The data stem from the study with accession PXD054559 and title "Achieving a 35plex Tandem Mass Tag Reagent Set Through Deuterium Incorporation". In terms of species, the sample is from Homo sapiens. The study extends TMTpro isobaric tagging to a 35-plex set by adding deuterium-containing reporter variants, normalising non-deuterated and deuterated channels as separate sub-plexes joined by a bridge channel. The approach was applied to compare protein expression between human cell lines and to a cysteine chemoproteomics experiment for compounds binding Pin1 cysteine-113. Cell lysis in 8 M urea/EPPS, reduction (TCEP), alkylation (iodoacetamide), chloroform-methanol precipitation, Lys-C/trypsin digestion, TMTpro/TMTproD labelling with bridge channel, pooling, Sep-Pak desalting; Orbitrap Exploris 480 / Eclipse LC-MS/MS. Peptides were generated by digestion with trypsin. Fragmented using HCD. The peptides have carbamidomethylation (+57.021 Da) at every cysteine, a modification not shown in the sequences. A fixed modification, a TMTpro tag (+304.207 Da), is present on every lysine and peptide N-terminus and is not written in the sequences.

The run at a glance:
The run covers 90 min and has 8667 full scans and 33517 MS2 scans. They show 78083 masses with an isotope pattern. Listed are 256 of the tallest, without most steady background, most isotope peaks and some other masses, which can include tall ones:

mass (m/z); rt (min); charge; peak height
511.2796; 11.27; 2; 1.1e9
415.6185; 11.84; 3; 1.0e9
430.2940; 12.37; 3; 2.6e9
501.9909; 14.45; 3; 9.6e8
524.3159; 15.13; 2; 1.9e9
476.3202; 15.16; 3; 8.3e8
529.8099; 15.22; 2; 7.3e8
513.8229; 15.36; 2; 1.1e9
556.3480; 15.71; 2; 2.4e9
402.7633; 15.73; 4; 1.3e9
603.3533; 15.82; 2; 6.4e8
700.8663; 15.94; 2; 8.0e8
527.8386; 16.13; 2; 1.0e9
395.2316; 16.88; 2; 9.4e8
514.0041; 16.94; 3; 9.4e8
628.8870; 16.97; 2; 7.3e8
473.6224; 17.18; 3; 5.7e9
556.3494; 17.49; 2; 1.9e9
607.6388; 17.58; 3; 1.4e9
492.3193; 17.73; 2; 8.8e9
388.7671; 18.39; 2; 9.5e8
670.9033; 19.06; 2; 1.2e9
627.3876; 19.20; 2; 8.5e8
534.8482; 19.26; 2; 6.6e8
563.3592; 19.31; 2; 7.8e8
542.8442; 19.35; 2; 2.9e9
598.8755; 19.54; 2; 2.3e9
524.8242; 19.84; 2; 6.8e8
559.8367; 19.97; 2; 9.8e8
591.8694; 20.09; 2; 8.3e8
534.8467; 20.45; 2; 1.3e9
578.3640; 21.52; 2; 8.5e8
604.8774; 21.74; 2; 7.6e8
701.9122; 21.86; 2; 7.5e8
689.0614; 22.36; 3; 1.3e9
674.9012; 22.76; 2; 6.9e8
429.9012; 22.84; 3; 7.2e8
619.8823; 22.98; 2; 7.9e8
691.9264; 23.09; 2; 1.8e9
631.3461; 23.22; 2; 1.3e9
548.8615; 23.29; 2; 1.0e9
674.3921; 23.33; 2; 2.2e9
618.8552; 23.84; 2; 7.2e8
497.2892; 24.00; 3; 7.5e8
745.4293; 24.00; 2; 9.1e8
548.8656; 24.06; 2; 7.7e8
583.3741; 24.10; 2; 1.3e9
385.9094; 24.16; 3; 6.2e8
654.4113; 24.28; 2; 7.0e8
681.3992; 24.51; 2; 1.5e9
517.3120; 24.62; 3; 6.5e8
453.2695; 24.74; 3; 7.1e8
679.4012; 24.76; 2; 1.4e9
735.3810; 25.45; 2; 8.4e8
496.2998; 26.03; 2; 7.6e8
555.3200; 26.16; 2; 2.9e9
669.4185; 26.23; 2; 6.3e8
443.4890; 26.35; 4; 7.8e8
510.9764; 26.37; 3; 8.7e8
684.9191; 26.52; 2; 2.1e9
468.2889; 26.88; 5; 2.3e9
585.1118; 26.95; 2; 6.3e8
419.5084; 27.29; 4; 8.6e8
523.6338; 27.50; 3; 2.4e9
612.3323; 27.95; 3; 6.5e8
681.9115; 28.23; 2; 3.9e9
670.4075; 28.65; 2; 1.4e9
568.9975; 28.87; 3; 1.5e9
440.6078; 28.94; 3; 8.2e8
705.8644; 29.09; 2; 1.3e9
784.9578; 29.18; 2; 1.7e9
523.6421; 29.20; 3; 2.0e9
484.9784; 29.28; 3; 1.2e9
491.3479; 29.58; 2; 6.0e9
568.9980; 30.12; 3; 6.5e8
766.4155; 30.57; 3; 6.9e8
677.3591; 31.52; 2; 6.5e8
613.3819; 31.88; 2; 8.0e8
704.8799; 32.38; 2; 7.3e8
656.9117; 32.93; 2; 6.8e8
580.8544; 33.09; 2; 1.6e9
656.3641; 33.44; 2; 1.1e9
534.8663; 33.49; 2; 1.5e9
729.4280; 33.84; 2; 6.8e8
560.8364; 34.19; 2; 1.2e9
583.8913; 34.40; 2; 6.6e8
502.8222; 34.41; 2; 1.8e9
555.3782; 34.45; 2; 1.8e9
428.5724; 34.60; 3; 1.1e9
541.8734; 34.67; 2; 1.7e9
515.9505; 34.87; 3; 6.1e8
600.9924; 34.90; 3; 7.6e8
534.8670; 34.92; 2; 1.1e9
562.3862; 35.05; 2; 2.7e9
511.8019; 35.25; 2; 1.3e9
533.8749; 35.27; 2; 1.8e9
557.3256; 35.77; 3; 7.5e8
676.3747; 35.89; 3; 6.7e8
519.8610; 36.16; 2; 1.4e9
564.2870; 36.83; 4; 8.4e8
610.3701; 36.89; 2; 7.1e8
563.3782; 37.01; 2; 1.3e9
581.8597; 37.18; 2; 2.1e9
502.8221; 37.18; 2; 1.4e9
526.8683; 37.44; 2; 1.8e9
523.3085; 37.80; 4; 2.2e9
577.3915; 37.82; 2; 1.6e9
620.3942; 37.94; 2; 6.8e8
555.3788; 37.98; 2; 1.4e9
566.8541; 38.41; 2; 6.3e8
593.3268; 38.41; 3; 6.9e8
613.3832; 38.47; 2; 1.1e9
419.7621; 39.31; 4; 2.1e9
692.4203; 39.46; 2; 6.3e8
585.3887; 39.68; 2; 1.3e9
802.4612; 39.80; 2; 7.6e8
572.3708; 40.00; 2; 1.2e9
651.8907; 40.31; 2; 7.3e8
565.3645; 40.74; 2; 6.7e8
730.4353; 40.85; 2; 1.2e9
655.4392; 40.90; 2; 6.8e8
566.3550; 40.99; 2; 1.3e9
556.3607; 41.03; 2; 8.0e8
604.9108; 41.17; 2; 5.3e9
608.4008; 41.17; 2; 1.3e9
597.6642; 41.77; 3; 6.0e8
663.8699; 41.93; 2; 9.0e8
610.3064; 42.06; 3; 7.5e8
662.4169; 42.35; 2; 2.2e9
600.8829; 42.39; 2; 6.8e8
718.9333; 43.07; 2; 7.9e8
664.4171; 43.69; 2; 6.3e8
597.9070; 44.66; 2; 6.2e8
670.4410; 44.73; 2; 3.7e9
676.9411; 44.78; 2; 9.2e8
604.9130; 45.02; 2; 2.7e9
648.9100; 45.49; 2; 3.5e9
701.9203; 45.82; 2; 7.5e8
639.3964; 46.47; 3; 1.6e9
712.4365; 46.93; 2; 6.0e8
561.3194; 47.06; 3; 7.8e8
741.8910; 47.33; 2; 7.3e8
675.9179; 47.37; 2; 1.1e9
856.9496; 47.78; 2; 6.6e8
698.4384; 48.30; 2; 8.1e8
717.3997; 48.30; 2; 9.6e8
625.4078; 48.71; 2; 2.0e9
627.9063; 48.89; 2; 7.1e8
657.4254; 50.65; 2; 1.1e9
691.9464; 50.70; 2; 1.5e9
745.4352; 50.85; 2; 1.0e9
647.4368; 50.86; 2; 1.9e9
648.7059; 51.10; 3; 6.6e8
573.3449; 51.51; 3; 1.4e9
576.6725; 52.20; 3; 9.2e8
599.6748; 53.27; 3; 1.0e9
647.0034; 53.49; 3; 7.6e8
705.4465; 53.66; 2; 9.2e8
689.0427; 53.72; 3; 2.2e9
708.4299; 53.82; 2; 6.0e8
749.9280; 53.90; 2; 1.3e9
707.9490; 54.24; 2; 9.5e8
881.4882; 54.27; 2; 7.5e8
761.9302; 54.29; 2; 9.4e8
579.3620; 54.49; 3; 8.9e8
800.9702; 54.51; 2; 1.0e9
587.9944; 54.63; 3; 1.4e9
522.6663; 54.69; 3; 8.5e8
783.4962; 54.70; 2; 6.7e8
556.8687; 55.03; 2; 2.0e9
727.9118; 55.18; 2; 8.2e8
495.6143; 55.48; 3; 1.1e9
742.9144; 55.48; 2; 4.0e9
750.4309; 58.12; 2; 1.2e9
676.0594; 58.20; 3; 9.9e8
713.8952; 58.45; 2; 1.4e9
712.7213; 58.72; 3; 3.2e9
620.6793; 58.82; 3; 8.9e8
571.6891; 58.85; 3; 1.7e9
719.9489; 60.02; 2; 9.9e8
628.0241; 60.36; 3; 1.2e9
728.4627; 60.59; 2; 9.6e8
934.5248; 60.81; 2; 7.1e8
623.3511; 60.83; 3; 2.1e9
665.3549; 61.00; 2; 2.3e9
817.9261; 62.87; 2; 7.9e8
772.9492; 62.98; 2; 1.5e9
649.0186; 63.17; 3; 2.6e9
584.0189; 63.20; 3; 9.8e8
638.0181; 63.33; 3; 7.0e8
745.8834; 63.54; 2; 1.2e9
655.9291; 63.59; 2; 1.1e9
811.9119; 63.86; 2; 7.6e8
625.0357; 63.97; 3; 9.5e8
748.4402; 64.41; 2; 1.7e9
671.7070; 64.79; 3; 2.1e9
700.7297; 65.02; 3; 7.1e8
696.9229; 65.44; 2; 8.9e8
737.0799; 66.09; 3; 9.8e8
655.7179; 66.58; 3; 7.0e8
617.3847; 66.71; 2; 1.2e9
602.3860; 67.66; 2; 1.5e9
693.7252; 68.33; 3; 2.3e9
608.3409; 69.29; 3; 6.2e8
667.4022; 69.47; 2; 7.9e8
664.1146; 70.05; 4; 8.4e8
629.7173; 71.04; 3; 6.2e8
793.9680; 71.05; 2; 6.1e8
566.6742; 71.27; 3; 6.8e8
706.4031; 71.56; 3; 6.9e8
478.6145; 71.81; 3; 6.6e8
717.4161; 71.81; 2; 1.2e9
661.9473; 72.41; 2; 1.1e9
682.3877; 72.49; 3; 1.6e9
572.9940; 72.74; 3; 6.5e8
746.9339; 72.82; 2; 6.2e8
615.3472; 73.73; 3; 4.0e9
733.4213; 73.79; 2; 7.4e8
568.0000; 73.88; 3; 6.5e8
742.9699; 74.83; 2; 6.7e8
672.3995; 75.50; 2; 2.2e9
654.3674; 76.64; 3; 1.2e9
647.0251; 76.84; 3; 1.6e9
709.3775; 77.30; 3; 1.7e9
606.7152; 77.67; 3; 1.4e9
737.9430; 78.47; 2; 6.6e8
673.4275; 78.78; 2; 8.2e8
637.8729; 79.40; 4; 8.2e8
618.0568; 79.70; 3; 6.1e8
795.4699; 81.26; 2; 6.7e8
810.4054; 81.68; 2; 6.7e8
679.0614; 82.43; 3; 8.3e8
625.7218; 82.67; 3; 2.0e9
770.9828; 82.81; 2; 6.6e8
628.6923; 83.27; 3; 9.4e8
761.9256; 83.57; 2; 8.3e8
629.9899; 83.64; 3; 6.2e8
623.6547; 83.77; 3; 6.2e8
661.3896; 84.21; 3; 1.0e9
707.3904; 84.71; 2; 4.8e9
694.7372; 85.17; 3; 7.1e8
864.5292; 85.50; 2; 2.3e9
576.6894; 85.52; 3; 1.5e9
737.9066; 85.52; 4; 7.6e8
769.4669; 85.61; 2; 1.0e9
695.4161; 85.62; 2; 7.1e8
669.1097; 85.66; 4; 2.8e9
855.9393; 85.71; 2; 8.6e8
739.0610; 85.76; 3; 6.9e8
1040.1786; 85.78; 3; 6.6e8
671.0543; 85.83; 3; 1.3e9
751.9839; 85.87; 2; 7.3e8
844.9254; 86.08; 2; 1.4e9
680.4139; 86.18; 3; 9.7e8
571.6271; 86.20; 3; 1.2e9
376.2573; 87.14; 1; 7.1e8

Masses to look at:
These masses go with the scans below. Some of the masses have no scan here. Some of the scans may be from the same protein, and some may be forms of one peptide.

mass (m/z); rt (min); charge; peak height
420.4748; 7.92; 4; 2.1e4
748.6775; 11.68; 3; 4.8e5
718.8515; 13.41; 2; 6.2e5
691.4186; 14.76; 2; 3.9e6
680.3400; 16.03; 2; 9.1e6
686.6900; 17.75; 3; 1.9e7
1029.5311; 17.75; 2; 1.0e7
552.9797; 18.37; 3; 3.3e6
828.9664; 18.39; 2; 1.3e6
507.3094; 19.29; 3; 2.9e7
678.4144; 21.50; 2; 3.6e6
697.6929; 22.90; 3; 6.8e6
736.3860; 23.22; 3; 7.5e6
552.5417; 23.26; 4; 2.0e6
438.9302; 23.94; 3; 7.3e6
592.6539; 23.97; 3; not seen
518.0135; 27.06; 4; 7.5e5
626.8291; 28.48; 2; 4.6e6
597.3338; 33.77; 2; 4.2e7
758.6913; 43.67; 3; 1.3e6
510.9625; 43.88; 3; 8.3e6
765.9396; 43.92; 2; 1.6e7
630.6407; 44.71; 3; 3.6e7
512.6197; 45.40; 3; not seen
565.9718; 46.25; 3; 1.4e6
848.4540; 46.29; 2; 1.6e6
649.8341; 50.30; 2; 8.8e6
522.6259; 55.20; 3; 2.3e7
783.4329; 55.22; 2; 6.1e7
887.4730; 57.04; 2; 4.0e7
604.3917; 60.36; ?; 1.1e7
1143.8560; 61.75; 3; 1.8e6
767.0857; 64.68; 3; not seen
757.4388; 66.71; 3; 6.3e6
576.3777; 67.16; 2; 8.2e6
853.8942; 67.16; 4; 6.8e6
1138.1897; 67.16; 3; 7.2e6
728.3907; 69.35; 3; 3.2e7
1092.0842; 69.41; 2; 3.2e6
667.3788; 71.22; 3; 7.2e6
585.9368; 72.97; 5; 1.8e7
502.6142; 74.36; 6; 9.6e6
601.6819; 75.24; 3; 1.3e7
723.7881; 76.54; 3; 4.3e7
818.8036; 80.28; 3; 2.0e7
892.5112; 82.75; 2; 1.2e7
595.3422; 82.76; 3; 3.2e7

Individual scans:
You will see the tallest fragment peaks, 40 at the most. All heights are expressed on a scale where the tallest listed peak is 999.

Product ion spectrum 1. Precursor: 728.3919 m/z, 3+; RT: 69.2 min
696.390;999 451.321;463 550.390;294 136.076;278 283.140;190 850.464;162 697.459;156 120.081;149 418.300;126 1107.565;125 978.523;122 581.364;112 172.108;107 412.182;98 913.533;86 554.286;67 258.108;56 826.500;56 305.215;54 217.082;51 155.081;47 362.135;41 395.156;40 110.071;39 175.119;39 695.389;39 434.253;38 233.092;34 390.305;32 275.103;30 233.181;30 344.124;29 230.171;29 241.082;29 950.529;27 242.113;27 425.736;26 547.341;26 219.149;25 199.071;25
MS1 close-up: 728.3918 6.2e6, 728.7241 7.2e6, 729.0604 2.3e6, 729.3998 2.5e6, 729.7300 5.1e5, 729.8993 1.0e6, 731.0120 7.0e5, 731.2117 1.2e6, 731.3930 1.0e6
Fragment assignments: 451.321 -> y1, 550.390 -> y2, 697.459 -> y3, 826.500 -> y4, 913.533 -> y5, 418.300 -> b1, 581.364 -> b2, 696.390 -> b3, 850.464 -> b5, 978.523 -> b6, 1107.565 -> b7, 390.305 -> a1, 950.529 -> a6, 155.081 -> PG internal, 199.071 -> SE-H2O internal, 217.082 -> SE internal, 258.108 -> QE internal, 283.140 -> PGQ internal, 412.182 -> PGQE internal, 120.081 -> imm. F, 136.076 -> imm. Y, 305.215 -> tag ion
Sequence: LYDPGQEYSEFVK (secure)

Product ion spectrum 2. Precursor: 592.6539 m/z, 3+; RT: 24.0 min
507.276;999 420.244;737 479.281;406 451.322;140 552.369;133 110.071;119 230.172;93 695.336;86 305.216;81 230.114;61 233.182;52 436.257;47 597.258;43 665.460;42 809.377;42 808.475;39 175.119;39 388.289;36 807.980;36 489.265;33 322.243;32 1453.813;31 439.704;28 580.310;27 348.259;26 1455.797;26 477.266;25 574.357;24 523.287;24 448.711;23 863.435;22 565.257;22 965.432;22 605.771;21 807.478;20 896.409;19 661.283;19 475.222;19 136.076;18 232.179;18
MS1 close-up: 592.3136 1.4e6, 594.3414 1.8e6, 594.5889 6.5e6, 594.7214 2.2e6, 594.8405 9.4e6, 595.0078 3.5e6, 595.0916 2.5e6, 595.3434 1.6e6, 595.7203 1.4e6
Fragment assignments: 451.322 -> y1, 552.369 -> y2, 665.460 -> y3, 436.257 -> b1, 523.287 -> b2, 580.310 -> b3, 695.336 -> b4, 809.377 -> b5, 896.409 -> b6, 965.432 -> b7-H2O, 305.216 -> tag ion
Sequence: MSGDNSSQLTK (secure)

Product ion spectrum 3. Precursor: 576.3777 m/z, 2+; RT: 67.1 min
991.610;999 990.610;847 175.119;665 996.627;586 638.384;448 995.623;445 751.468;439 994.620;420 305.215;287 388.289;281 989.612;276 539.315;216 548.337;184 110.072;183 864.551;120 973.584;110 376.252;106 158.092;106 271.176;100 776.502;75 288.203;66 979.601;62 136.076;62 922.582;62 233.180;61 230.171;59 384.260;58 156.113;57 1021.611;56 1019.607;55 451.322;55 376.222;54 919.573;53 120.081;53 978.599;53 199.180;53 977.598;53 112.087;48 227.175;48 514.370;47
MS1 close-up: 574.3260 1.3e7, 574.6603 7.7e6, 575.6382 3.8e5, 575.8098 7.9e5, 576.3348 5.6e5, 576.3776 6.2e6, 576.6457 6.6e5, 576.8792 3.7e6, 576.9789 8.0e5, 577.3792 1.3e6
Fragment assignments: 175.119 -> y1, 288.203 -> y2, 514.370 -> y4, 776.502 -> y6, 376.252 -> b1, 539.315 -> b2, 638.384 -> b3, 751.468 -> b4, 864.551 -> b5, 158.092 -> y1-NH3, 271.176 -> y2-NH3, 384.260 -> y3-NH3, 376.222 -> YVL internal, 112.087 -> imm. R-NH3, 136.076 -> imm. Y, 305.215 -> tag ion
Sequence: AYVLLLR (secure)

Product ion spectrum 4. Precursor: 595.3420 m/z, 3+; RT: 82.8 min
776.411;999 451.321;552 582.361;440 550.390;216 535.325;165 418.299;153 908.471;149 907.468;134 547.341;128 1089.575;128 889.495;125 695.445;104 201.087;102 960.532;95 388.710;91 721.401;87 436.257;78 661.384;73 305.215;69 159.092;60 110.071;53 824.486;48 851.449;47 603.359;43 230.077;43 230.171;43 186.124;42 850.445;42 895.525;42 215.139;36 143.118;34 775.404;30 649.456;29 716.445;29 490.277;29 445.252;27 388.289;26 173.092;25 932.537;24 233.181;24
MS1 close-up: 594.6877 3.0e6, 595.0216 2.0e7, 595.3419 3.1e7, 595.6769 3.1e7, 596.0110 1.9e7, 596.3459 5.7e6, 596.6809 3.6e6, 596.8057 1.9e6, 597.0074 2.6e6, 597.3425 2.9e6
Fragment assignments: 451.321 -> y1, 582.361 -> y2, 695.445 -> y3, 824.486 -> y4, 895.525 -> y5, 418.299 -> b1, 547.341 -> b2, 661.384 -> b3, 776.411 -> b4, 889.495 -> b5, 960.532 -> b6, 1089.575 -> b7, 932.537 -> a6, 173.092 -> AE-CO internal, 201.087 -> AE internal, 230.077 -> ND internal, 305.215 -> tag ion
Sequence: LENDIAEIMK (secure)

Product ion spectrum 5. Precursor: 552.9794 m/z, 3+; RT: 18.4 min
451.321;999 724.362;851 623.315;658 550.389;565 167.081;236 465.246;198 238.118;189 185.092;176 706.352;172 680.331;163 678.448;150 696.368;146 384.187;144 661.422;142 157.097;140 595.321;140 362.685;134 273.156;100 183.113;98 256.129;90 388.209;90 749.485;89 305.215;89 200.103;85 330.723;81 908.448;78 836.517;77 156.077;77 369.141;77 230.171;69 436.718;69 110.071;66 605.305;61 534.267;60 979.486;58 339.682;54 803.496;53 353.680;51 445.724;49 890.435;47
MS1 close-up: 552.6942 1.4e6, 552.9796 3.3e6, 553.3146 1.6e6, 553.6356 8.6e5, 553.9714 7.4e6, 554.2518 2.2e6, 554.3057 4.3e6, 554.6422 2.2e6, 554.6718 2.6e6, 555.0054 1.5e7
Fragment assignments: 451.321 -> y1, 550.389 -> y2, 678.448 -> y3, 749.485 -> y4, 836.517 -> y5, 465.246 -> b1, 623.315 -> b3, 724.362 -> b4, 908.448 -> b6, 979.486 -> b7, 661.422 -> y3-NH3, 534.267 -> b2-H2O, 605.305 -> b3-H2O, 706.352 -> b4-H2O, 890.435 -> b6-H2O, 595.321 -> a3, 696.368 -> a4, 157.097 -> PS-CO internal, 167.081 -> PS-H2O internal, 185.092 -> PS internal, 200.103 -> AQ internal, 238.118 -> PSA-H2O internal, 256.129 -> PSA internal, 384.187 -> PSAQ internal, 305.215 -> tag ion
Sequence: CSATPSAQVK (secure)

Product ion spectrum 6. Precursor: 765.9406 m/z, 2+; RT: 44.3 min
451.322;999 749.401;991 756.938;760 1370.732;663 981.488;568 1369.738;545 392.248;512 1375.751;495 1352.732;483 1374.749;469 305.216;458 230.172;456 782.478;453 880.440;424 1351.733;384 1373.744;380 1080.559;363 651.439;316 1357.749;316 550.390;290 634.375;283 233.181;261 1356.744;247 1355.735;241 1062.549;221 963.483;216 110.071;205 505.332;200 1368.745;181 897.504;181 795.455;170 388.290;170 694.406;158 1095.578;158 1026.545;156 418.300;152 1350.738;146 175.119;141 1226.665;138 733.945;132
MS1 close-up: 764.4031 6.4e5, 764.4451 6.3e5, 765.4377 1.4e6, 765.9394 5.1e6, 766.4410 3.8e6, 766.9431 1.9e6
Fragment assignments: 451.322 -> y1, 550.390 -> y2, 651.439 -> y3, 782.478 -> y4, 897.504 -> y5, 1026.545 -> y6, 392.248 -> b1, 505.332 -> b2, 634.375 -> b3, 749.401 -> b4, 880.440 -> b5, 981.488 -> b6, 1080.559 -> b7, 963.483 -> b6-H2O, 1062.549 -> b7-H2O, 756.938 -> precursor-H2O++, 305.216 -> tag ion
Sequence: SIEDMTVK (secure)

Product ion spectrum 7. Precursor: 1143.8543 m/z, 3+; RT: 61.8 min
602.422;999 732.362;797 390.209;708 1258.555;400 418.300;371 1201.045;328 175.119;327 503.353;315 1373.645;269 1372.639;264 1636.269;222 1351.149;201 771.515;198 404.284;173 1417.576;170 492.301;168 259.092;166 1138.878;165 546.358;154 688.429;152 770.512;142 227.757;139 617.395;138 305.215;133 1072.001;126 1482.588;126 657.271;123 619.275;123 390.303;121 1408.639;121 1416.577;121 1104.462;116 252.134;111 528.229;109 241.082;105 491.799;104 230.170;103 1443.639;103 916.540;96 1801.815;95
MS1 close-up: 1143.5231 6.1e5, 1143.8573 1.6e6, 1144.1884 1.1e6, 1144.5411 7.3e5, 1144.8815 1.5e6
Fragment assignments: 175.119 -> y1, 404.284 -> b1, 503.353 -> b2, 602.422 -> b3, 770.512 -> b5, 528.229 -> PATEE internal, 657.271 -> PATEEE internal, 305.215 -> tag ion, 771.515 -> b5 M+1
Sequence: VVVPATEEEAEVDEFPTDGEM[Oxidation]SAQEEDR isolated at M+1 (uncertain)

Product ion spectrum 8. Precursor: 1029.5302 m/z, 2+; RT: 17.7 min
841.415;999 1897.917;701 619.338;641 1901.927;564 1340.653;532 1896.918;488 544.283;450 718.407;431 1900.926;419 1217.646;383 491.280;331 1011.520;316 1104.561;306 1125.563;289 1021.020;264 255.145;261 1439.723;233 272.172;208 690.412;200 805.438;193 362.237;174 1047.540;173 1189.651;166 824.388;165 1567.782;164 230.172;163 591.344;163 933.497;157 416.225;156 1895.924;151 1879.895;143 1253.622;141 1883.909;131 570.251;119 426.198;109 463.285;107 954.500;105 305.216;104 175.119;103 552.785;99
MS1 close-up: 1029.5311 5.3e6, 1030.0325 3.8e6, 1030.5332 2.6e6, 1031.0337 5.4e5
Fragment assignments: 175.119 -> y1, 272.172 -> y2, 416.225 -> y4, 544.283 -> y5, 841.415 -> y8, 954.500 -> y9, 1011.520 -> y10, 1125.563 -> y11, 1253.622 -> y12, 1340.653 -> y13, 1439.723 -> y14, 1567.782 -> y15, 362.237 -> b1, 491.280 -> b2, 619.338 -> b3, 718.407 -> b4, 805.438 -> b5, 933.497 -> b6, 1047.540 -> b7, 1104.561 -> b8, 1217.646 -> b9, 255.145 -> y2-NH3, 824.388 -> y8-NH3, 463.285 -> a2, 591.344 -> a3, 690.412 -> a4, 1189.651 -> a9, 1021.020 -> precursor-NH3++, 426.198 -> PAEQ internal, 570.251 -> PAEQGS internal, 305.216 -> tag ion
Sequence: GEQVSQNGLPAEQGSPR (secure)

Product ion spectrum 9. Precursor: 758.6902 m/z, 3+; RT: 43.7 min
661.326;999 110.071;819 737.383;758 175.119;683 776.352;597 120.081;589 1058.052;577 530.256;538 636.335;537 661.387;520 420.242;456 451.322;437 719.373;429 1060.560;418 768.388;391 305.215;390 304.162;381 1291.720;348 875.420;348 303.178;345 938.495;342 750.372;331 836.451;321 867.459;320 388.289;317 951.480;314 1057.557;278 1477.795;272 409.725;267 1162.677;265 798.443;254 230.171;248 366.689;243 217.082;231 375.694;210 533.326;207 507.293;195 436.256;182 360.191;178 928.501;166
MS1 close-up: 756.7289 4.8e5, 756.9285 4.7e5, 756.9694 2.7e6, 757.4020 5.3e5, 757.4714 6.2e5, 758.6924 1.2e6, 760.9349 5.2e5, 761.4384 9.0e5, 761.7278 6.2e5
Fragment assignments: 175.119 -> y1, 303.178 -> y2, 661.326 -> y6, 776.352 -> y7, 875.420 -> y8, 436.256 -> b1, 507.293 -> b2, 636.335 -> b3, 737.383 -> b4, 836.451 -> b5, 951.480 -> b6, 719.373 -> b4-H2O, 305.215 -> tag ion
Sequence: MAETVDTSEMVN[Deamidated]GATEQR (secure)

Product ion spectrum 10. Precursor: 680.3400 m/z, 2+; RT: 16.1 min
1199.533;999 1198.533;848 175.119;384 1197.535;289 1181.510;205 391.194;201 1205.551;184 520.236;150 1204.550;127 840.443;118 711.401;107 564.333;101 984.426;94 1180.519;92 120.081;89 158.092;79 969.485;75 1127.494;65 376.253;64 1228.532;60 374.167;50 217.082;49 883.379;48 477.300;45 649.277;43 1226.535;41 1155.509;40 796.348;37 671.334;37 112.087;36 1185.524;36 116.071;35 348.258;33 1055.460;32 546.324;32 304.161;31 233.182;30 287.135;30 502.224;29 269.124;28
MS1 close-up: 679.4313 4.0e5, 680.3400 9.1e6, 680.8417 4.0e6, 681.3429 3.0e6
Fragment assignments: 175.119 -> y1, 304.161 -> y2, 391.194 -> y3, 520.236 -> y4, 649.277 -> y5, 796.348 -> y6, 883.379 -> y7, 984.426 -> y8, 376.253 -> b1, 477.300 -> b2, 564.333 -> b3, 711.401 -> b4, 840.443 -> b5, 969.485 -> b6, 158.092 -> y1-NH3, 287.135 -> y2-NH3, 374.167 -> y3-NH3, 502.224 -> y4-H2O, 546.324 -> b3-H2O, 348.258 -> a1, 671.334 -> precursor-H2O++, 112.087 -> imm. R-NH3, 120.081 -> imm. F
Sequence: ATSFEESER (secure)

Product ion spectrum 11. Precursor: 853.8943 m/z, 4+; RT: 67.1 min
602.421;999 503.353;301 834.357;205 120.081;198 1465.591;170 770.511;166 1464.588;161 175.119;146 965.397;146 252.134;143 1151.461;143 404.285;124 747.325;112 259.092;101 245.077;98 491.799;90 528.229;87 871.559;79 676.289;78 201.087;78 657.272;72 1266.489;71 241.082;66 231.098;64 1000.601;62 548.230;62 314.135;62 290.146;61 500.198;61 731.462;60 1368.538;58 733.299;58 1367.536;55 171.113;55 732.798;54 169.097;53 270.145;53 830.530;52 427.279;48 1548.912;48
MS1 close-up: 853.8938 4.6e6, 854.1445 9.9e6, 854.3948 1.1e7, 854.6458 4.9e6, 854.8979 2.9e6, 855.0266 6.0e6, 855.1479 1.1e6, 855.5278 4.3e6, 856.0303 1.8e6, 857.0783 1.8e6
Fragment assignments: 175.119 -> y1, 290.146 -> y2, 548.230 -> y4, 676.289 -> y5, 747.325 -> y6, 834.357 -> y7, 965.397 -> y8, 1151.461 -> y10, 1266.489 -> y11, 1367.536 -> y12, 1464.588 -> y13, 732.798 -> y13++, 404.285 -> b1, 503.353 -> b2, 602.421 -> b3, 770.511 -> b5, 871.559 -> b6, 1000.601 -> b7, 169.097 -> PA internal, 201.087 -> EA internal, 231.098 -> TE internal, 241.082 -> EE-H2O internal, 245.077 -> DE internal, 252.134 -> PAT-H2O internal, 259.092 -> EE internal, 270.145 -> PAT internal, 314.135 -> PTD internal, 500.198 -> PTDGE internal, 528.229 -> PATEE internal, 657.272 -> PATEEE internal, 120.081 -> imm. F, 733.299 -> y13++ M+1, 1368.538 -> y12 M+1, 1465.591 -> y13 M+1
Sequence: VVVPATEEEAEVDEFPTDGEMSAQEEDR (secure)

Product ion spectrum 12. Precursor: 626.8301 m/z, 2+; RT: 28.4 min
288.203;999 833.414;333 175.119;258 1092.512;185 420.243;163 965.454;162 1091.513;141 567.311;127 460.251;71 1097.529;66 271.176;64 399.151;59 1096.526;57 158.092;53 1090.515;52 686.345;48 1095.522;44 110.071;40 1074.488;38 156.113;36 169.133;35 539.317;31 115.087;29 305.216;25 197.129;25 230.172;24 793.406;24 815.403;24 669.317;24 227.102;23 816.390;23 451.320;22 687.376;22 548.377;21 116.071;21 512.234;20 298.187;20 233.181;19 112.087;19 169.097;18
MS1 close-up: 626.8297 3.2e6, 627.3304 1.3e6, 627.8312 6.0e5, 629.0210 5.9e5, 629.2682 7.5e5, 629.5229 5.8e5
Fragment assignments: 175.119 -> y1, 288.203 -> y2, 460.251 -> y4, 686.345 -> y6, 833.414 -> y7, 420.243 -> b1, 567.311 -> b2, 793.406 -> b4, 965.454 -> b6, 158.092 -> y1-NH3, 271.176 -> y2-NH3, 669.317 -> y6-NH3, 815.403 -> y7-H2O, 816.390 -> y7-NH3, 539.317 -> a2, 227.102 -> PE internal, 399.151 -> PEGD internal, 512.234 -> PEGDI internal, 112.087 -> imm. R-NH3, 305.216 -> tag ion
Sequence: DFPEGDIR (secure)

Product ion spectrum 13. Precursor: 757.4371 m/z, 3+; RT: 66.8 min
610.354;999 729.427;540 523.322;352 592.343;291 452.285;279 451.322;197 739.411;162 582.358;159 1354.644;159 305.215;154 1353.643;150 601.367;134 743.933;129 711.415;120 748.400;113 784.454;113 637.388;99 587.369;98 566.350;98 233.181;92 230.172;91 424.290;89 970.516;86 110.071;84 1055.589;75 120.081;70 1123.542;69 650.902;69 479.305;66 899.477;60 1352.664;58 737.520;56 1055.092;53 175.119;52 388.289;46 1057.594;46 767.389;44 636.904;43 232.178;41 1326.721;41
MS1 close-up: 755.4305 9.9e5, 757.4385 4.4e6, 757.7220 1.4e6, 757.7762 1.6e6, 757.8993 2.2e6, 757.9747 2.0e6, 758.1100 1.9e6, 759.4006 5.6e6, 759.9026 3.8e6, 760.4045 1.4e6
Fragment assignments: 451.322 -> y1, 566.350 -> y2, 637.388 -> y3, 784.454 -> y4, 899.477 -> y5, 970.516 -> y6, 737.520 -> b1, 479.305 -> b3++, 601.367 -> b5++, 650.902 -> b6++, 743.933 -> b8++, 120.081 -> imm. F, 305.215 -> tag ion
Sequence: KYGPFVADFADK (secure)

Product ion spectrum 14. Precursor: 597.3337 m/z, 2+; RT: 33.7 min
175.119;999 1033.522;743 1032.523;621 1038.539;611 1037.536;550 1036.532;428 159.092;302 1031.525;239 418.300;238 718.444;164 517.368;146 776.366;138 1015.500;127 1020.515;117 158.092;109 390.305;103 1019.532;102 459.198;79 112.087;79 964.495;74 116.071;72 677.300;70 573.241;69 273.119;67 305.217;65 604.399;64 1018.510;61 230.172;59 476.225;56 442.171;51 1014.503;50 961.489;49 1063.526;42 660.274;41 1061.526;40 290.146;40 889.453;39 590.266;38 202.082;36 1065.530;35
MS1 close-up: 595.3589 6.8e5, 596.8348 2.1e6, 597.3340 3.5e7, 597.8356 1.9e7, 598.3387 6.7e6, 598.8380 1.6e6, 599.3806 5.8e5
Fragment assignments: 175.119 -> y1, 290.146 -> y2, 476.225 -> y3, 590.266 -> y4, 677.300 -> y5, 776.366 -> y6, 418.300 -> b1, 517.368 -> b2, 604.399 -> b3, 718.444 -> b4, 1019.532 -> b6, 158.092 -> y1-NH3, 273.119 -> y2-NH3, 459.198 -> y3-NH3, 573.241 -> y4-NH3, 660.274 -> y5-NH3, 390.305 -> a1, 202.082 -> SN internal, 112.087 -> imm. R-NH3, 159.092 -> imm. W, 305.217 -> tag ion
Sequence: IVSNWDR (secure)

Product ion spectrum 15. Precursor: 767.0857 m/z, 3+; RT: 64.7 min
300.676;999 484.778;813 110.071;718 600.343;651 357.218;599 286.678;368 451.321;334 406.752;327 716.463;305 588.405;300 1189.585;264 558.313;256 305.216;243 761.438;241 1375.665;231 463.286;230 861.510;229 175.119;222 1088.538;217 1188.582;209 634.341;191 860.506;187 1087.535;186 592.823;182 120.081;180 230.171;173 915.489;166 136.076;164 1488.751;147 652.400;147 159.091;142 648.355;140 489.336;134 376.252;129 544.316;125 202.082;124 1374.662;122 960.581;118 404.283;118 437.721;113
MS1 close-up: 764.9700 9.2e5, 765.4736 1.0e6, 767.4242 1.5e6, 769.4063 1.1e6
Fragment assignments: 175.119 -> y1, 915.489 -> y7, 1087.535 -> y9, 1188.582 -> y10, 1374.662 -> y11, 463.286 -> b2, 600.343 -> b3, 300.676 -> b3++, 357.218 -> b4++, 406.752 -> b5++, 110.071 -> imm. H, 159.091 -> imm. W, 305.216 -> tag ion, 1088.538 -> y9 M+1, 1189.585 -> y10 M+1
Sequence: GTHIVLWTGDQELELQR (secure)

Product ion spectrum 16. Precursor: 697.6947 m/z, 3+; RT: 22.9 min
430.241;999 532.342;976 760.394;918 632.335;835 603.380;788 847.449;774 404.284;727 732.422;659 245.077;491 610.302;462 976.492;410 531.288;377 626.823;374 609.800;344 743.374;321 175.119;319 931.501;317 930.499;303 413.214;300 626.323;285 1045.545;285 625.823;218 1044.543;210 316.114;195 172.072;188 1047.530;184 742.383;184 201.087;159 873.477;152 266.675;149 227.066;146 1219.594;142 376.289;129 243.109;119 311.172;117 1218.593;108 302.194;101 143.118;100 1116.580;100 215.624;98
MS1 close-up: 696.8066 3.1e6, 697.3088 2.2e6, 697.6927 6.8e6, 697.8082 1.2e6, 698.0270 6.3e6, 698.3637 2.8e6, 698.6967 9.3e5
Fragment assignments: 175.119 -> y1, 430.241 -> y4, 215.624 -> y4++, 531.288 -> y5, 632.335 -> y6, 760.394 -> y7, 873.477 -> y8, 930.499 -> y9, 1044.543 -> y10, 404.284 -> b1, 532.342 -> b2, 603.380 -> b3, 732.422 -> b4, 847.449 -> b5, 976.492 -> b6, 1047.530 -> b7, 1218.593 -> b9, 413.214 -> y4-NH3, 742.383 -> y7-H2O, 743.374 -> y7-NH3, 376.289 -> a1, 172.072 -> NG internal, 201.087 -> AE internal, 227.066 -> ED-H2O internal, 243.109 -> ANG internal, 245.077 -> ED internal, 316.114 -> AED internal, 931.501 -> y9 M+1, 1219.594 -> b9 M+1
Sequence: VQAEDEANGLQTTPASR (secure)

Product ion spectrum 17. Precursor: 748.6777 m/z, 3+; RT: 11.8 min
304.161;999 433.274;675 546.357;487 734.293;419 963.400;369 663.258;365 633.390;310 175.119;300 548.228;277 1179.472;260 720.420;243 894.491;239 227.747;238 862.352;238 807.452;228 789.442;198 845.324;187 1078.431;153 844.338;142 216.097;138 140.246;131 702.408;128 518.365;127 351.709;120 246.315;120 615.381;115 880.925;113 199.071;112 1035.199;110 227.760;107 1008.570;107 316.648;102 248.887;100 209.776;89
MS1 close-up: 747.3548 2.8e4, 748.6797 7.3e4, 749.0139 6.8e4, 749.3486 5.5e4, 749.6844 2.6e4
Fragment assignments: 175.119 -> y1, 304.161 -> y2, 548.228 -> y4, 663.258 -> y5, 734.293 -> y6, 862.352 -> y7, 963.400 -> y8, 1078.431 -> y9, 1179.472 -> y10, 433.274 -> b1, 546.357 -> b2, 633.390 -> b3, 720.420 -> b4, 807.452 -> b5, 894.491 -> b6, 844.338 -> y7-H2O, 845.324 -> y7-NH3, 615.381 -> b3-H2O, 702.408 -> b4-H2O, 789.442 -> b5-H2O, 518.365 -> a2, 216.097 -> NT internal
Sequence: QLSSSSGNTDTQADEDER (secure)

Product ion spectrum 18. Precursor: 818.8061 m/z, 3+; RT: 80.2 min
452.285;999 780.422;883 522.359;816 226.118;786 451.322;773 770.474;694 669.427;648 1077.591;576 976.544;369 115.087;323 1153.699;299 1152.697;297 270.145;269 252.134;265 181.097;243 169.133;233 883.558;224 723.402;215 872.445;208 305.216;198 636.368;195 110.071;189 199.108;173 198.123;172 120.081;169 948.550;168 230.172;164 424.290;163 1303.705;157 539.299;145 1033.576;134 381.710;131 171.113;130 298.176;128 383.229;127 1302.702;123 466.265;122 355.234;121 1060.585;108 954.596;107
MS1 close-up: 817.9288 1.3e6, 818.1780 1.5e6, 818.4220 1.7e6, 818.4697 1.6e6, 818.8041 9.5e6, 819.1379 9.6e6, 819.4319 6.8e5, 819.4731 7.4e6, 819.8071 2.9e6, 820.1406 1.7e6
Fragment assignments: 451.322 -> y1, 522.359 -> y2, 669.427 -> y3, 770.474 -> y4, 883.558 -> y5, 954.596 -> y6, 1152.697 -> y8, 452.285 -> b1, 636.368 -> b3, 723.402 -> b4, 780.422 -> b5, 976.544 -> b7, 1077.591 -> b8, 1302.702 -> b10, 424.290 -> a1, 948.550 -> a7, 171.113 -> TP-CO internal, 181.097 -> TP-H2O internal, 198.123 -> PQ-CO internal, 199.108 -> TP internal, 226.118 -> PQ internal, 252.134 -> PTA-H2O internal, 270.145 -> PTA internal, 298.176 -> PVT internal, 383.229 -> PTAL internal, 120.081 -> imm. F, 305.216 -> tag ion, 1153.699 -> y8 M+1, 1303.705 -> b10 M+1
Sequence: FPSSGPVTPQPTALTFAK (secure)

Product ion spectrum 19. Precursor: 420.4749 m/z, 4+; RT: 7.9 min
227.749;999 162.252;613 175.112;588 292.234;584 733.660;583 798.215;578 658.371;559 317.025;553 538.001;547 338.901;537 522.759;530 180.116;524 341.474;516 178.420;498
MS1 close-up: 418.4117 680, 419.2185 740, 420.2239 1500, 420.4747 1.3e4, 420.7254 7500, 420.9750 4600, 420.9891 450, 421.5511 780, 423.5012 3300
Fragment assignments: nothing assigned
Sequence: none found

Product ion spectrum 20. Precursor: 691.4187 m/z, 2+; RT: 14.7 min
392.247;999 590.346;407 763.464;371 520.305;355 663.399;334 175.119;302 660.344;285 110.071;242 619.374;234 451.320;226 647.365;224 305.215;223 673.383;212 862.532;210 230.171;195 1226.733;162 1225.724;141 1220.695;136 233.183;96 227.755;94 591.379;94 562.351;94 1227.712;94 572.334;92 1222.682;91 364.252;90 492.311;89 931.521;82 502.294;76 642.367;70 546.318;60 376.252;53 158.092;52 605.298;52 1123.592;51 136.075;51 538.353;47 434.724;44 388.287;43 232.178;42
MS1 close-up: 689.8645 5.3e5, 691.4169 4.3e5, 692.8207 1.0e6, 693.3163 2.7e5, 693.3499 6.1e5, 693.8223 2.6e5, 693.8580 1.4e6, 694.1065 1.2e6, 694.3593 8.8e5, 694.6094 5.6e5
Fragment assignments: 451.320 -> y1, 538.353 -> y2, 763.464 -> y4, 862.532 -> y5, 520.305 -> b2, 619.374 -> b3, 931.521 -> b6, 502.294 -> b2-H2O, 492.311 -> a2, 591.379 -> a3, 305.215 -> tag ion
Sequence: QSVQPSK (favoured); or SQVQPSK (outside chance)

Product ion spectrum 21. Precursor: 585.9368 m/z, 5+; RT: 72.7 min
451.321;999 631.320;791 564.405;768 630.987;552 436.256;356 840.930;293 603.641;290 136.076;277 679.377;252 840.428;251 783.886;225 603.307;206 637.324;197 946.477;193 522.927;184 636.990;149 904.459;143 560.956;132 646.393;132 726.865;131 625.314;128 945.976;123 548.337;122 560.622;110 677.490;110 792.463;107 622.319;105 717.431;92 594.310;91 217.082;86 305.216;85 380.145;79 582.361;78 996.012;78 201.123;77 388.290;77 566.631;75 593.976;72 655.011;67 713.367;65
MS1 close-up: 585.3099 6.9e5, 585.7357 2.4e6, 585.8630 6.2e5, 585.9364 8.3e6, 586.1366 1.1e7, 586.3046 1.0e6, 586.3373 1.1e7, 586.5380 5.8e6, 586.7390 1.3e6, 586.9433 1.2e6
Fragment assignments: 451.321 -> y1, 564.405 -> y2, 677.490 -> y3, 436.256 -> b1, 646.393 -> b3, 717.431 -> b4, 726.865 -> b11++, 783.886 -> b12++, 522.927 -> b12+++, 840.428 -> b13++, 560.622 -> b13+++, 904.459 -> b14++, 603.307 -> b14+++, 636.990 -> b15+++, 945.976 -> b15-H2O++, 946.477 -> b15-NH3++, 996.012 -> b16-NH3++, 201.123 -> TV internal, 217.082 -> TD internal, 305.216 -> tag ion, 560.956 -> b13+++ M+1, 603.641 -> b14+++ M+1, 637.324 -> b15+++ M+1, 840.930 -> b13++ M+1
Sequence: MPLATSTDHGHNLQTVQLLIK (secure)

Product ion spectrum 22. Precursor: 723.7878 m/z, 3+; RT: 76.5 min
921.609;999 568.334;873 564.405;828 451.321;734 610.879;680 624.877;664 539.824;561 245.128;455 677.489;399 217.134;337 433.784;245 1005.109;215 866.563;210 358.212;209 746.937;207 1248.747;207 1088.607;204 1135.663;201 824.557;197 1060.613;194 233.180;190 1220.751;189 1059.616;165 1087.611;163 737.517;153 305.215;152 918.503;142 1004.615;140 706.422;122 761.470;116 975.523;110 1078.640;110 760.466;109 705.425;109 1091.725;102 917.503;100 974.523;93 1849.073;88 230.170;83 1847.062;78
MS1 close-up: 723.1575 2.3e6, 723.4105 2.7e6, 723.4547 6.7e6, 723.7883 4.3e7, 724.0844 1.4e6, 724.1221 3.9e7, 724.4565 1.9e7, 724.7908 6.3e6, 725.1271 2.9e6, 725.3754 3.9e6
Fragment assignments: 451.321 -> y1, 564.405 -> y2, 677.489 -> y3, 824.557 -> y4, 921.609 -> y5, 1091.725 -> y7, 737.517 -> b1, 866.563 -> b2, 433.784 -> b2++, 1078.640 -> b4, 539.824 -> b4++, 1135.663 -> b5, 568.334 -> b5++, 1248.747 -> b6, 624.877 -> b6++, 746.937 -> b8++, 1220.751 -> a6, 217.134 -> PF-CO internal, 245.128 -> PF internal, 358.212 -> IPF internal, 305.215 -> tag ion
Sequence: KEPDGIPFILK (secure)

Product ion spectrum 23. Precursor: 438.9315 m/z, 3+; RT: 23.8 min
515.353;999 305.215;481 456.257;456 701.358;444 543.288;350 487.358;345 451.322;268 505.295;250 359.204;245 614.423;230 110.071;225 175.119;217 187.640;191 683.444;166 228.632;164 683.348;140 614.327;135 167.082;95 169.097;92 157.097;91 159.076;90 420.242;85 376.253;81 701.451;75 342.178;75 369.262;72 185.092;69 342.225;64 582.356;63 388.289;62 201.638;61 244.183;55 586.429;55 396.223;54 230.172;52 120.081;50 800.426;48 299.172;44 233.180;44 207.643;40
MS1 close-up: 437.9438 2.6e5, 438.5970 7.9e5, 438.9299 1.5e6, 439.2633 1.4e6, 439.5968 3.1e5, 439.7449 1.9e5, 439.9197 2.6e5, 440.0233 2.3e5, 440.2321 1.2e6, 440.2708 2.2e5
Fragment assignments: 175.119 -> y1, 359.204 -> y3, 456.257 -> y4, 228.632 -> y4++, 543.288 -> y5, 614.327 -> y6, 701.358 -> y7, 800.426 -> y8, 515.353 -> b2, 614.423 -> b3, 701.451 -> b4, 342.178 -> y3-NH3, 683.348 -> y7-H2O, 683.444 -> b4-H2O, 487.358 -> a2, 586.429 -> a3, 157.097 -> SP-CO internal, 159.076 -> SA internal, 167.082 -> SP-H2O internal, 185.092 -> SP internal, 305.215 -> tag ion
Sequence: PIVSASPPSR (probable)

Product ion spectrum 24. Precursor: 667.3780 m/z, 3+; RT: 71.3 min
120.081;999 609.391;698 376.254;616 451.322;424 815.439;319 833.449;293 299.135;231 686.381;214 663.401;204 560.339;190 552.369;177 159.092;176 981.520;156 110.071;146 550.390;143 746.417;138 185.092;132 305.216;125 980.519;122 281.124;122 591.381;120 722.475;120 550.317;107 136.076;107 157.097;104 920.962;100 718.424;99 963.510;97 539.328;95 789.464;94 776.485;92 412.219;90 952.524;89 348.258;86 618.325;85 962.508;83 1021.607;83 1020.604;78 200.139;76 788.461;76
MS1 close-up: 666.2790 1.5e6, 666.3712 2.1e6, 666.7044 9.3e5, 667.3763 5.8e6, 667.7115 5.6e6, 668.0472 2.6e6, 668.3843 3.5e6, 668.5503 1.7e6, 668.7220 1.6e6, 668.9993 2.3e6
Fragment assignments: 451.322 -> y1, 552.369 -> y2, 609.391 -> y3, 722.475 -> y4, 1020.604 -> y7, 376.254 -> b1, 560.339 -> b3, 746.417 -> b4, 833.449 -> b5, 980.519 -> b6, 591.381 -> y3-H2O, 815.439 -> b5-H2O, 962.508 -> b6-H2O, 348.258 -> a1, 718.424 -> a4, 952.524 -> a6, 157.097 -> PS-CO internal, 185.092 -> PS internal, 281.124 -> PSN-H2O internal, 299.135 -> PSN internal, 412.219 -> PSNL internal, 120.081 -> imm. F, 159.092 -> imm. W, 305.216 -> tag ion, 963.510 -> b6-H2O M+1, 1021.607 -> y7 M+1
Sequence: APSWSFPSNLGTK (secure)

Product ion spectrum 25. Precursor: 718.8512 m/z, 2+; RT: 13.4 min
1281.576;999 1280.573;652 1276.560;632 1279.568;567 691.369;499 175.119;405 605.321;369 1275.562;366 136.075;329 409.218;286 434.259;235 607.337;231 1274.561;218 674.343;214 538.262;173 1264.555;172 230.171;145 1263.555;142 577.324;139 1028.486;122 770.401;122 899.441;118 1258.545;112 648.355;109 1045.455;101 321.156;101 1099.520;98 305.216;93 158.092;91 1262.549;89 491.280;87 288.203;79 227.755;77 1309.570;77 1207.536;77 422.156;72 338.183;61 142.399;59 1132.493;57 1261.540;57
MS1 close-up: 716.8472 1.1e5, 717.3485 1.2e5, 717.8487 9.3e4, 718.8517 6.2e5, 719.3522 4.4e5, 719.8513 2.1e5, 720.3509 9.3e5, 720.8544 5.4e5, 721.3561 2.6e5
Fragment assignments: 175.119 -> y1, 338.183 -> y2, 409.218 -> y3, 538.262 -> y4, 1045.455 -> y8, 607.337 -> b3, 770.401 -> b4, 899.441 -> b5, 1028.486 -> b6, 1099.520 -> b7, 158.092 -> y1-NH3, 321.156 -> y2-NH3, 422.156 -> YEE internal, 136.075 -> imm. Y, 305.216 -> tag ion
Sequence: SSQYEEAYR (secure)

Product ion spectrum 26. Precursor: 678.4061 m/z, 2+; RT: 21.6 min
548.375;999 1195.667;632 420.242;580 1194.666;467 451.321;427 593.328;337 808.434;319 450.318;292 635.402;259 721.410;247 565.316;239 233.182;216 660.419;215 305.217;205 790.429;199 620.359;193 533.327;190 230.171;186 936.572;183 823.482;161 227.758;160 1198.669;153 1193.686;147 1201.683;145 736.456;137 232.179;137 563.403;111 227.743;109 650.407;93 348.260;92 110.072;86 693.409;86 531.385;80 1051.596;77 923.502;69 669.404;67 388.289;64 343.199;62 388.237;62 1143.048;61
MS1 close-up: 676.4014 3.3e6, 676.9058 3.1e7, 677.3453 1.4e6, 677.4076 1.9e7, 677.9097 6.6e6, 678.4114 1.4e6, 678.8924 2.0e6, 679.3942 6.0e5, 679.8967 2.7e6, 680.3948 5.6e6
Fragment assignments: 451.321 -> y1, 548.375 -> y2, 635.402 -> y3, 736.456 -> y4, 823.482 -> y5, 936.572 -> y6, 420.242 -> b1, 533.327 -> b2, 620.359 -> b3, 721.410 -> b4, 808.434 -> b5, 790.429 -> b5-H2O, 693.409 -> a4, 669.404 -> precursor-H2O++, 305.217 -> tag ion
Sequence: DLSTSPK (probable)

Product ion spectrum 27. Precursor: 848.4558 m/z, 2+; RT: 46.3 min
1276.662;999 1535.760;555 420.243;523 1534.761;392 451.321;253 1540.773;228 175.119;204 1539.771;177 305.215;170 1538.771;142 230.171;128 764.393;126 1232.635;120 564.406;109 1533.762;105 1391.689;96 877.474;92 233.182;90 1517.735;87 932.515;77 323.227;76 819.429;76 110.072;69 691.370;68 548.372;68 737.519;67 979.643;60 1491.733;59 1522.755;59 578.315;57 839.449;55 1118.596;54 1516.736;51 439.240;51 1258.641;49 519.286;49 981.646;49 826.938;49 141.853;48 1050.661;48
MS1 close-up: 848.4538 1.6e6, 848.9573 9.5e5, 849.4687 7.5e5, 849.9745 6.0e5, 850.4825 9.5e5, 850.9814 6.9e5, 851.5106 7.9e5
Fragment assignments: 175.119 -> y1, 519.286 -> y5, 691.370 -> y7, 819.429 -> y8, 932.515 -> y9, 1118.596 -> y10, 1276.662 -> y12, 420.243 -> b1, 578.315 -> b3, 764.393 -> b4, 877.474 -> b5, 1258.641 -> y12-H2O, 839.449 -> precursor-H2O++, 305.215 -> tag ion
Sequence: N[Deamidated]GTWLQATAATTR (secure)

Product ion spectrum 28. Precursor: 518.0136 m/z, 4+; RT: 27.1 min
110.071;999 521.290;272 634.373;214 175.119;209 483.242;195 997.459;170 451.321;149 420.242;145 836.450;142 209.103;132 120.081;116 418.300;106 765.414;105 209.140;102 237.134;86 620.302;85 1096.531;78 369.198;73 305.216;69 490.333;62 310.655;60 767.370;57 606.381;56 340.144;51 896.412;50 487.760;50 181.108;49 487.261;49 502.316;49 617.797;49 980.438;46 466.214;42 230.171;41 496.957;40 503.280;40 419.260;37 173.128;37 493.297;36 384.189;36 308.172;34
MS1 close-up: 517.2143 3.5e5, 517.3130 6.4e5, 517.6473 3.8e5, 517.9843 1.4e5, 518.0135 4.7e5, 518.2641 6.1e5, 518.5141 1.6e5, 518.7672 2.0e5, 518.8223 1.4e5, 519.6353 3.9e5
Fragment assignments: 175.119 -> y1, 369.198 -> y3, 483.242 -> y4, 620.302 -> y5, 310.655 -> y5++, 767.370 -> y6, 384.189 -> y6++, 896.412 -> y7, 997.459 -> y8, 1096.531 -> y9, 420.242 -> b1, 521.290 -> b2, 634.373 -> b3, 765.414 -> b4, 836.450 -> b5, 487.261 -> b6++, 466.214 -> y4-NH3, 980.438 -> y8-NH3, 503.280 -> b2-H2O, 493.297 -> a2, 606.381 -> a3, 181.108 -> AH-CO internal, 209.103 -> AH internal, 209.140 -> HV-CO internal, 237.134 -> HV internal, 308.172 -> AHV internal, 340.144 -> MAH internal, 110.071 -> imm. H, 120.081 -> imm. F, 305.216 -> tag ion, 487.760 -> b6++ M+1
Sequence: DTIMAHVTEFHNGHR (secure)

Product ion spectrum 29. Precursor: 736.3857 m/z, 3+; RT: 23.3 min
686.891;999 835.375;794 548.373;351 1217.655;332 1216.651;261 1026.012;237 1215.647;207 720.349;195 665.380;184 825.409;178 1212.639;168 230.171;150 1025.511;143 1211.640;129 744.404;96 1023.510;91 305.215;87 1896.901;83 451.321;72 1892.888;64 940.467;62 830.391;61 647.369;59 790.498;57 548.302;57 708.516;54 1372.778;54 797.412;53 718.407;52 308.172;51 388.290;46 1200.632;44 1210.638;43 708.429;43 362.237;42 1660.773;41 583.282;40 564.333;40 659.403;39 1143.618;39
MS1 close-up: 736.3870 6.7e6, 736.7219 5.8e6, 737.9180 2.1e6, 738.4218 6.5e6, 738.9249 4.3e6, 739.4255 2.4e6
Fragment assignments: 451.321 -> y1, 548.373 -> y2, 790.498 -> y4, 1372.778 -> y9, 686.891 -> y9++, 744.404 -> y10++, 362.237 -> b1, 548.302 -> b3, 720.349 -> b5, 835.375 -> b6, 830.391 -> b13++, 659.403 -> y3-H2O, 583.282 -> PAREE internal, 305.215 -> tag ion
Sequence: GGEGDDPAREELEPK (secure)

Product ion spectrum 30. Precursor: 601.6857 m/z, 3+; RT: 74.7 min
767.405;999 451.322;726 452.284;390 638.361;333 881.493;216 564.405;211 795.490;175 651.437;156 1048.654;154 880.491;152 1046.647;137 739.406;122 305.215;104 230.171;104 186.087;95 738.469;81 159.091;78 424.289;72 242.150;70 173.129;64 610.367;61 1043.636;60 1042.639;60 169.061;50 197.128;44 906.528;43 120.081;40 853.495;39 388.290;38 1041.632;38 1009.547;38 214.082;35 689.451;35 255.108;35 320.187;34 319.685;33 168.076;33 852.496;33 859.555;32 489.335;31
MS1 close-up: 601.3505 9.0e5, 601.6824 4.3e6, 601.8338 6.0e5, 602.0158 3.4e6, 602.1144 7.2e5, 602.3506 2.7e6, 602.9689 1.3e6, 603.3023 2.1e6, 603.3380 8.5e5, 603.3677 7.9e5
Fragment assignments: 451.322 -> y1, 564.405 -> y2, 651.437 -> y3, 738.469 -> y4, 795.490 -> y5, 452.284 -> b1, 638.361 -> b2, 767.405 -> b3, 880.491 -> b4, 906.528 -> y6-NH3, 424.289 -> a1, 610.367 -> a2, 739.406 -> a3, 852.496 -> a4, 186.087 -> QG internal, 242.150 -> IQ internal, 120.081 -> imm. F, 159.091 -> imm. W, 305.215 -> tag ion
Sequence: FWEIQGSSLK (probable)

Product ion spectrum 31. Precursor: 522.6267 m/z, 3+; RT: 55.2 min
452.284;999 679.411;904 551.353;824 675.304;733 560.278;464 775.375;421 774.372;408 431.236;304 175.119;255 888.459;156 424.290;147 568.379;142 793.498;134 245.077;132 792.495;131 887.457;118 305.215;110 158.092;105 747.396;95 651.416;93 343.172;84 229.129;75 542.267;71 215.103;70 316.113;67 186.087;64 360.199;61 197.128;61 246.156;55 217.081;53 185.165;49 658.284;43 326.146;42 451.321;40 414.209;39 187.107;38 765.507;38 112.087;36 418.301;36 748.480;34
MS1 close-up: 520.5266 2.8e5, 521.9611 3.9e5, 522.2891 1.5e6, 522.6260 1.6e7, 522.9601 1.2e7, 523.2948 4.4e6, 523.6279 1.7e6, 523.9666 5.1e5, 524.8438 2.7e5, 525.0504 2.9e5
Fragment assignments: 175.119 -> y1, 246.156 -> y2, 360.199 -> y3, 431.236 -> y4, 560.278 -> y5, 675.304 -> y6, 774.372 -> y7, 887.457 -> y8, 452.284 -> b1, 551.353 -> b2, 679.411 -> b3, 792.495 -> b4, 158.092 -> y1-NH3, 229.129 -> y2-NH3, 343.172 -> y3-NH3, 414.209 -> y4-NH3, 542.267 -> y5-H2O, 658.284 -> y6-NH3, 424.290 -> a1, 651.416 -> a3, 186.087 -> AN internal, 187.107 -> VD-CO internal, 215.103 -> VD internal, 217.081 -> DE-CO internal, 245.077 -> DE internal, 316.113 -> DEA internal, 112.087 -> imm. R-NH3, 305.215 -> tag ion, 793.498 -> b4 M+1
Sequence: FVQIVDEANAR (secure)

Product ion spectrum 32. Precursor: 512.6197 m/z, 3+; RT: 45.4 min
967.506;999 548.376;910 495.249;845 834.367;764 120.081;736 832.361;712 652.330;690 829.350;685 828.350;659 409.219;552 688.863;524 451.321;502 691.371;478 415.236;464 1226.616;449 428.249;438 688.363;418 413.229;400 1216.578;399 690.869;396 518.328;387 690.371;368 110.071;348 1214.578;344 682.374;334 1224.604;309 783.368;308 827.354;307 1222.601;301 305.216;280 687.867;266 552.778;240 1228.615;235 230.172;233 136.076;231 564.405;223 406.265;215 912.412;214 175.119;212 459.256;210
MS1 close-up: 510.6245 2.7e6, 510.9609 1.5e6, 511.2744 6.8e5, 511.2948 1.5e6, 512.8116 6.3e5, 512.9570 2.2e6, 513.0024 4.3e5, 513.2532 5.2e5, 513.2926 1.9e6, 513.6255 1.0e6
Fragment assignments: nothing assigned
Sequence: unassigned

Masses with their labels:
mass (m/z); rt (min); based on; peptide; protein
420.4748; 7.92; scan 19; no label; -
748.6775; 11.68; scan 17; QLSSSSGNTDTQADEDER; CLIP1
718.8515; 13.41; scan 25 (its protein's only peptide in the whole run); SSQYEEAYR; FLCN (rests on one peptide)
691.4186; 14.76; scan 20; QSVQPSK (uncertain); KDM5C (or a close relative), if the peptide is right
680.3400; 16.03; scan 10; ATSFEESER; ARHGAP29
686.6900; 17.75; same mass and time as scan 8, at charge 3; GEQVSQNGLPAEQGSPR; SPTBN1
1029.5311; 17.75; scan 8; GEQVSQNGLPAEQGSPR; SPTBN1
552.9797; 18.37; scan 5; CSATPSAQVK; RBM33
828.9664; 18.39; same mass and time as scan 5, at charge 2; CSATPSAQVK; RBM33
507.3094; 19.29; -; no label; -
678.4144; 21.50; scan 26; DLSTSPK; -
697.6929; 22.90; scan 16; VQAEDEANGLQTTPASR; CLIP1
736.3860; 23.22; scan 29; GGEGDDPAREELEPK; KDM5C
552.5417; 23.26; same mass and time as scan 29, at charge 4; GGEGDDPAREELEPK; KDM5C
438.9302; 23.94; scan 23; PIVSASPPSR; RBM33
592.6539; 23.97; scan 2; MSGDNSSQLTK; CLIP1
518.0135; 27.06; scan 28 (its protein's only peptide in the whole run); DTIMAHVTEFHNGHR; ZNF451 (rests on one peptide)
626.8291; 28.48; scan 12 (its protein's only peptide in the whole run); DFPEGDIR; LDAH (rests on one peptide)
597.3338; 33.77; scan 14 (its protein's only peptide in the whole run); IVSNWDR; AVEN (rests on one peptide)
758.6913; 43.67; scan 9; MAETVDTSEMVN[Deamidated]GATEQR; SPTBN1
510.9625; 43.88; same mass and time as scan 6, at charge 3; SIEDMTVK; CLIP1
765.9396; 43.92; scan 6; SIEDMTVK; CLIP1
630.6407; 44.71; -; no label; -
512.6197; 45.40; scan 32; no label; -
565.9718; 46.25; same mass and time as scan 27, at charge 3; N[Deamidated]GTWLQATAATTR; DPH7
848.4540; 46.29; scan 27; N[Deamidated]GTWLQATAATTR; DPH7
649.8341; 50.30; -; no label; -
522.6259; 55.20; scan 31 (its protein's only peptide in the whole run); FVQIVDEANAR; DUSP23 (rests on one peptide)
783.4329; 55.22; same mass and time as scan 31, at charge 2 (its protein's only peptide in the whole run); FVQIVDEANAR; DUSP23 (rests on one peptide)
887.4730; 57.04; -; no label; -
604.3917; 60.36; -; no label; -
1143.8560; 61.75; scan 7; VVVPATEEEAEVDEFPTDGEM[Oxidation]SAQEEDR isolated at M+1 (uncertain); PES1, if the peptide is right
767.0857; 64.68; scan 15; GTHIVLWTGDQELELQR; TIMELESS
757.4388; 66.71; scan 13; KYGPFVADFADK; ATP5PB
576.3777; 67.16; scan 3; AYVLLLR; TIMELESS
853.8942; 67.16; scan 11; VVVPATEEEAEVDEFPTDGEMSAQEEDR; PES1
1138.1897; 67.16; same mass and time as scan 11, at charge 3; VVVPATEEEAEVDEFPTDGEMSAQEEDR; PES1
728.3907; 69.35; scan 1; LYDPGQEYSEFVK; ARHGAP29
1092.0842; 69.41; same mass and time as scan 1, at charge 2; LYDPGQEYSEFVK; ARHGAP29
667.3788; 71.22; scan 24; APSWSFPSNLGTK; DPH7
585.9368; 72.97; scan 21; MPLATSTDHGHNLQTVQLLIK; SPTBN1
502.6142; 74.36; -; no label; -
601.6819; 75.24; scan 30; FWEIQGSSLK; KDM5C (or a close relative)
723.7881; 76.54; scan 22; KEPDGIPFILK; ARHGAP29
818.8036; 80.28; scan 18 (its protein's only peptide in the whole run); FPSSGPVTPQPTALTFAK; AUP1 (rests on one peptide)
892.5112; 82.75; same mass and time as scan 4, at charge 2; LENDIAEIMK; CLIP1
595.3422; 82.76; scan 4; LENDIAEIMK; CLIP1

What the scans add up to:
- Scans 1, 10 and 22: 3 peptides of Rho GTPase-activating protein 29 (ARHGAP29, Q52LW3). These scans cover residues 456-468, 679-689 and 947-955 of its 1261 residues.
- Scans 2, 4, 6, 16 and 17: 5 peptides of CAP-Gly domain-containing linker protein 1 (CLIP1, P30622). These scans cover residues 128-144, 926-946, 978-985 and 1300-1317 of its 1438 residues.
- Scans 3 and 15: 2 peptides of Protein timeless homolog (TIMELESS, Q9UNS1). These scans cover residues 706-712 and 883-899 of its 1208 residues.
- Scans 5 and 23: 2 peptides of RNA-binding protein 33 (RBM33, Q96EV2). These scans cover residues 726-745 of its 1170 residues.
- Scans 8, 9 and 21: 3 peptides of Spectrin beta chain, non-erythrocytic 1 (SPTBN1, Q01082). These scans cover residues 1505-1525 and 2124-2158 of its 2364 residues.
- Scans 24 and 27: 2 peptides of Diphthine methyltransferase (DPH7, Q9BTV6). These scans cover residues 351-363 and 406-418 of its 452 residues.
- Scans 29 and 30: 2 peptides of Lysine-specific demethylase 5C (KDM5C, P41229). These scans cover residues 92-101 and 1466-1480 of its 1560 residues. 1 of the peptides could also come from a close relative. Scan 20 may belong here too.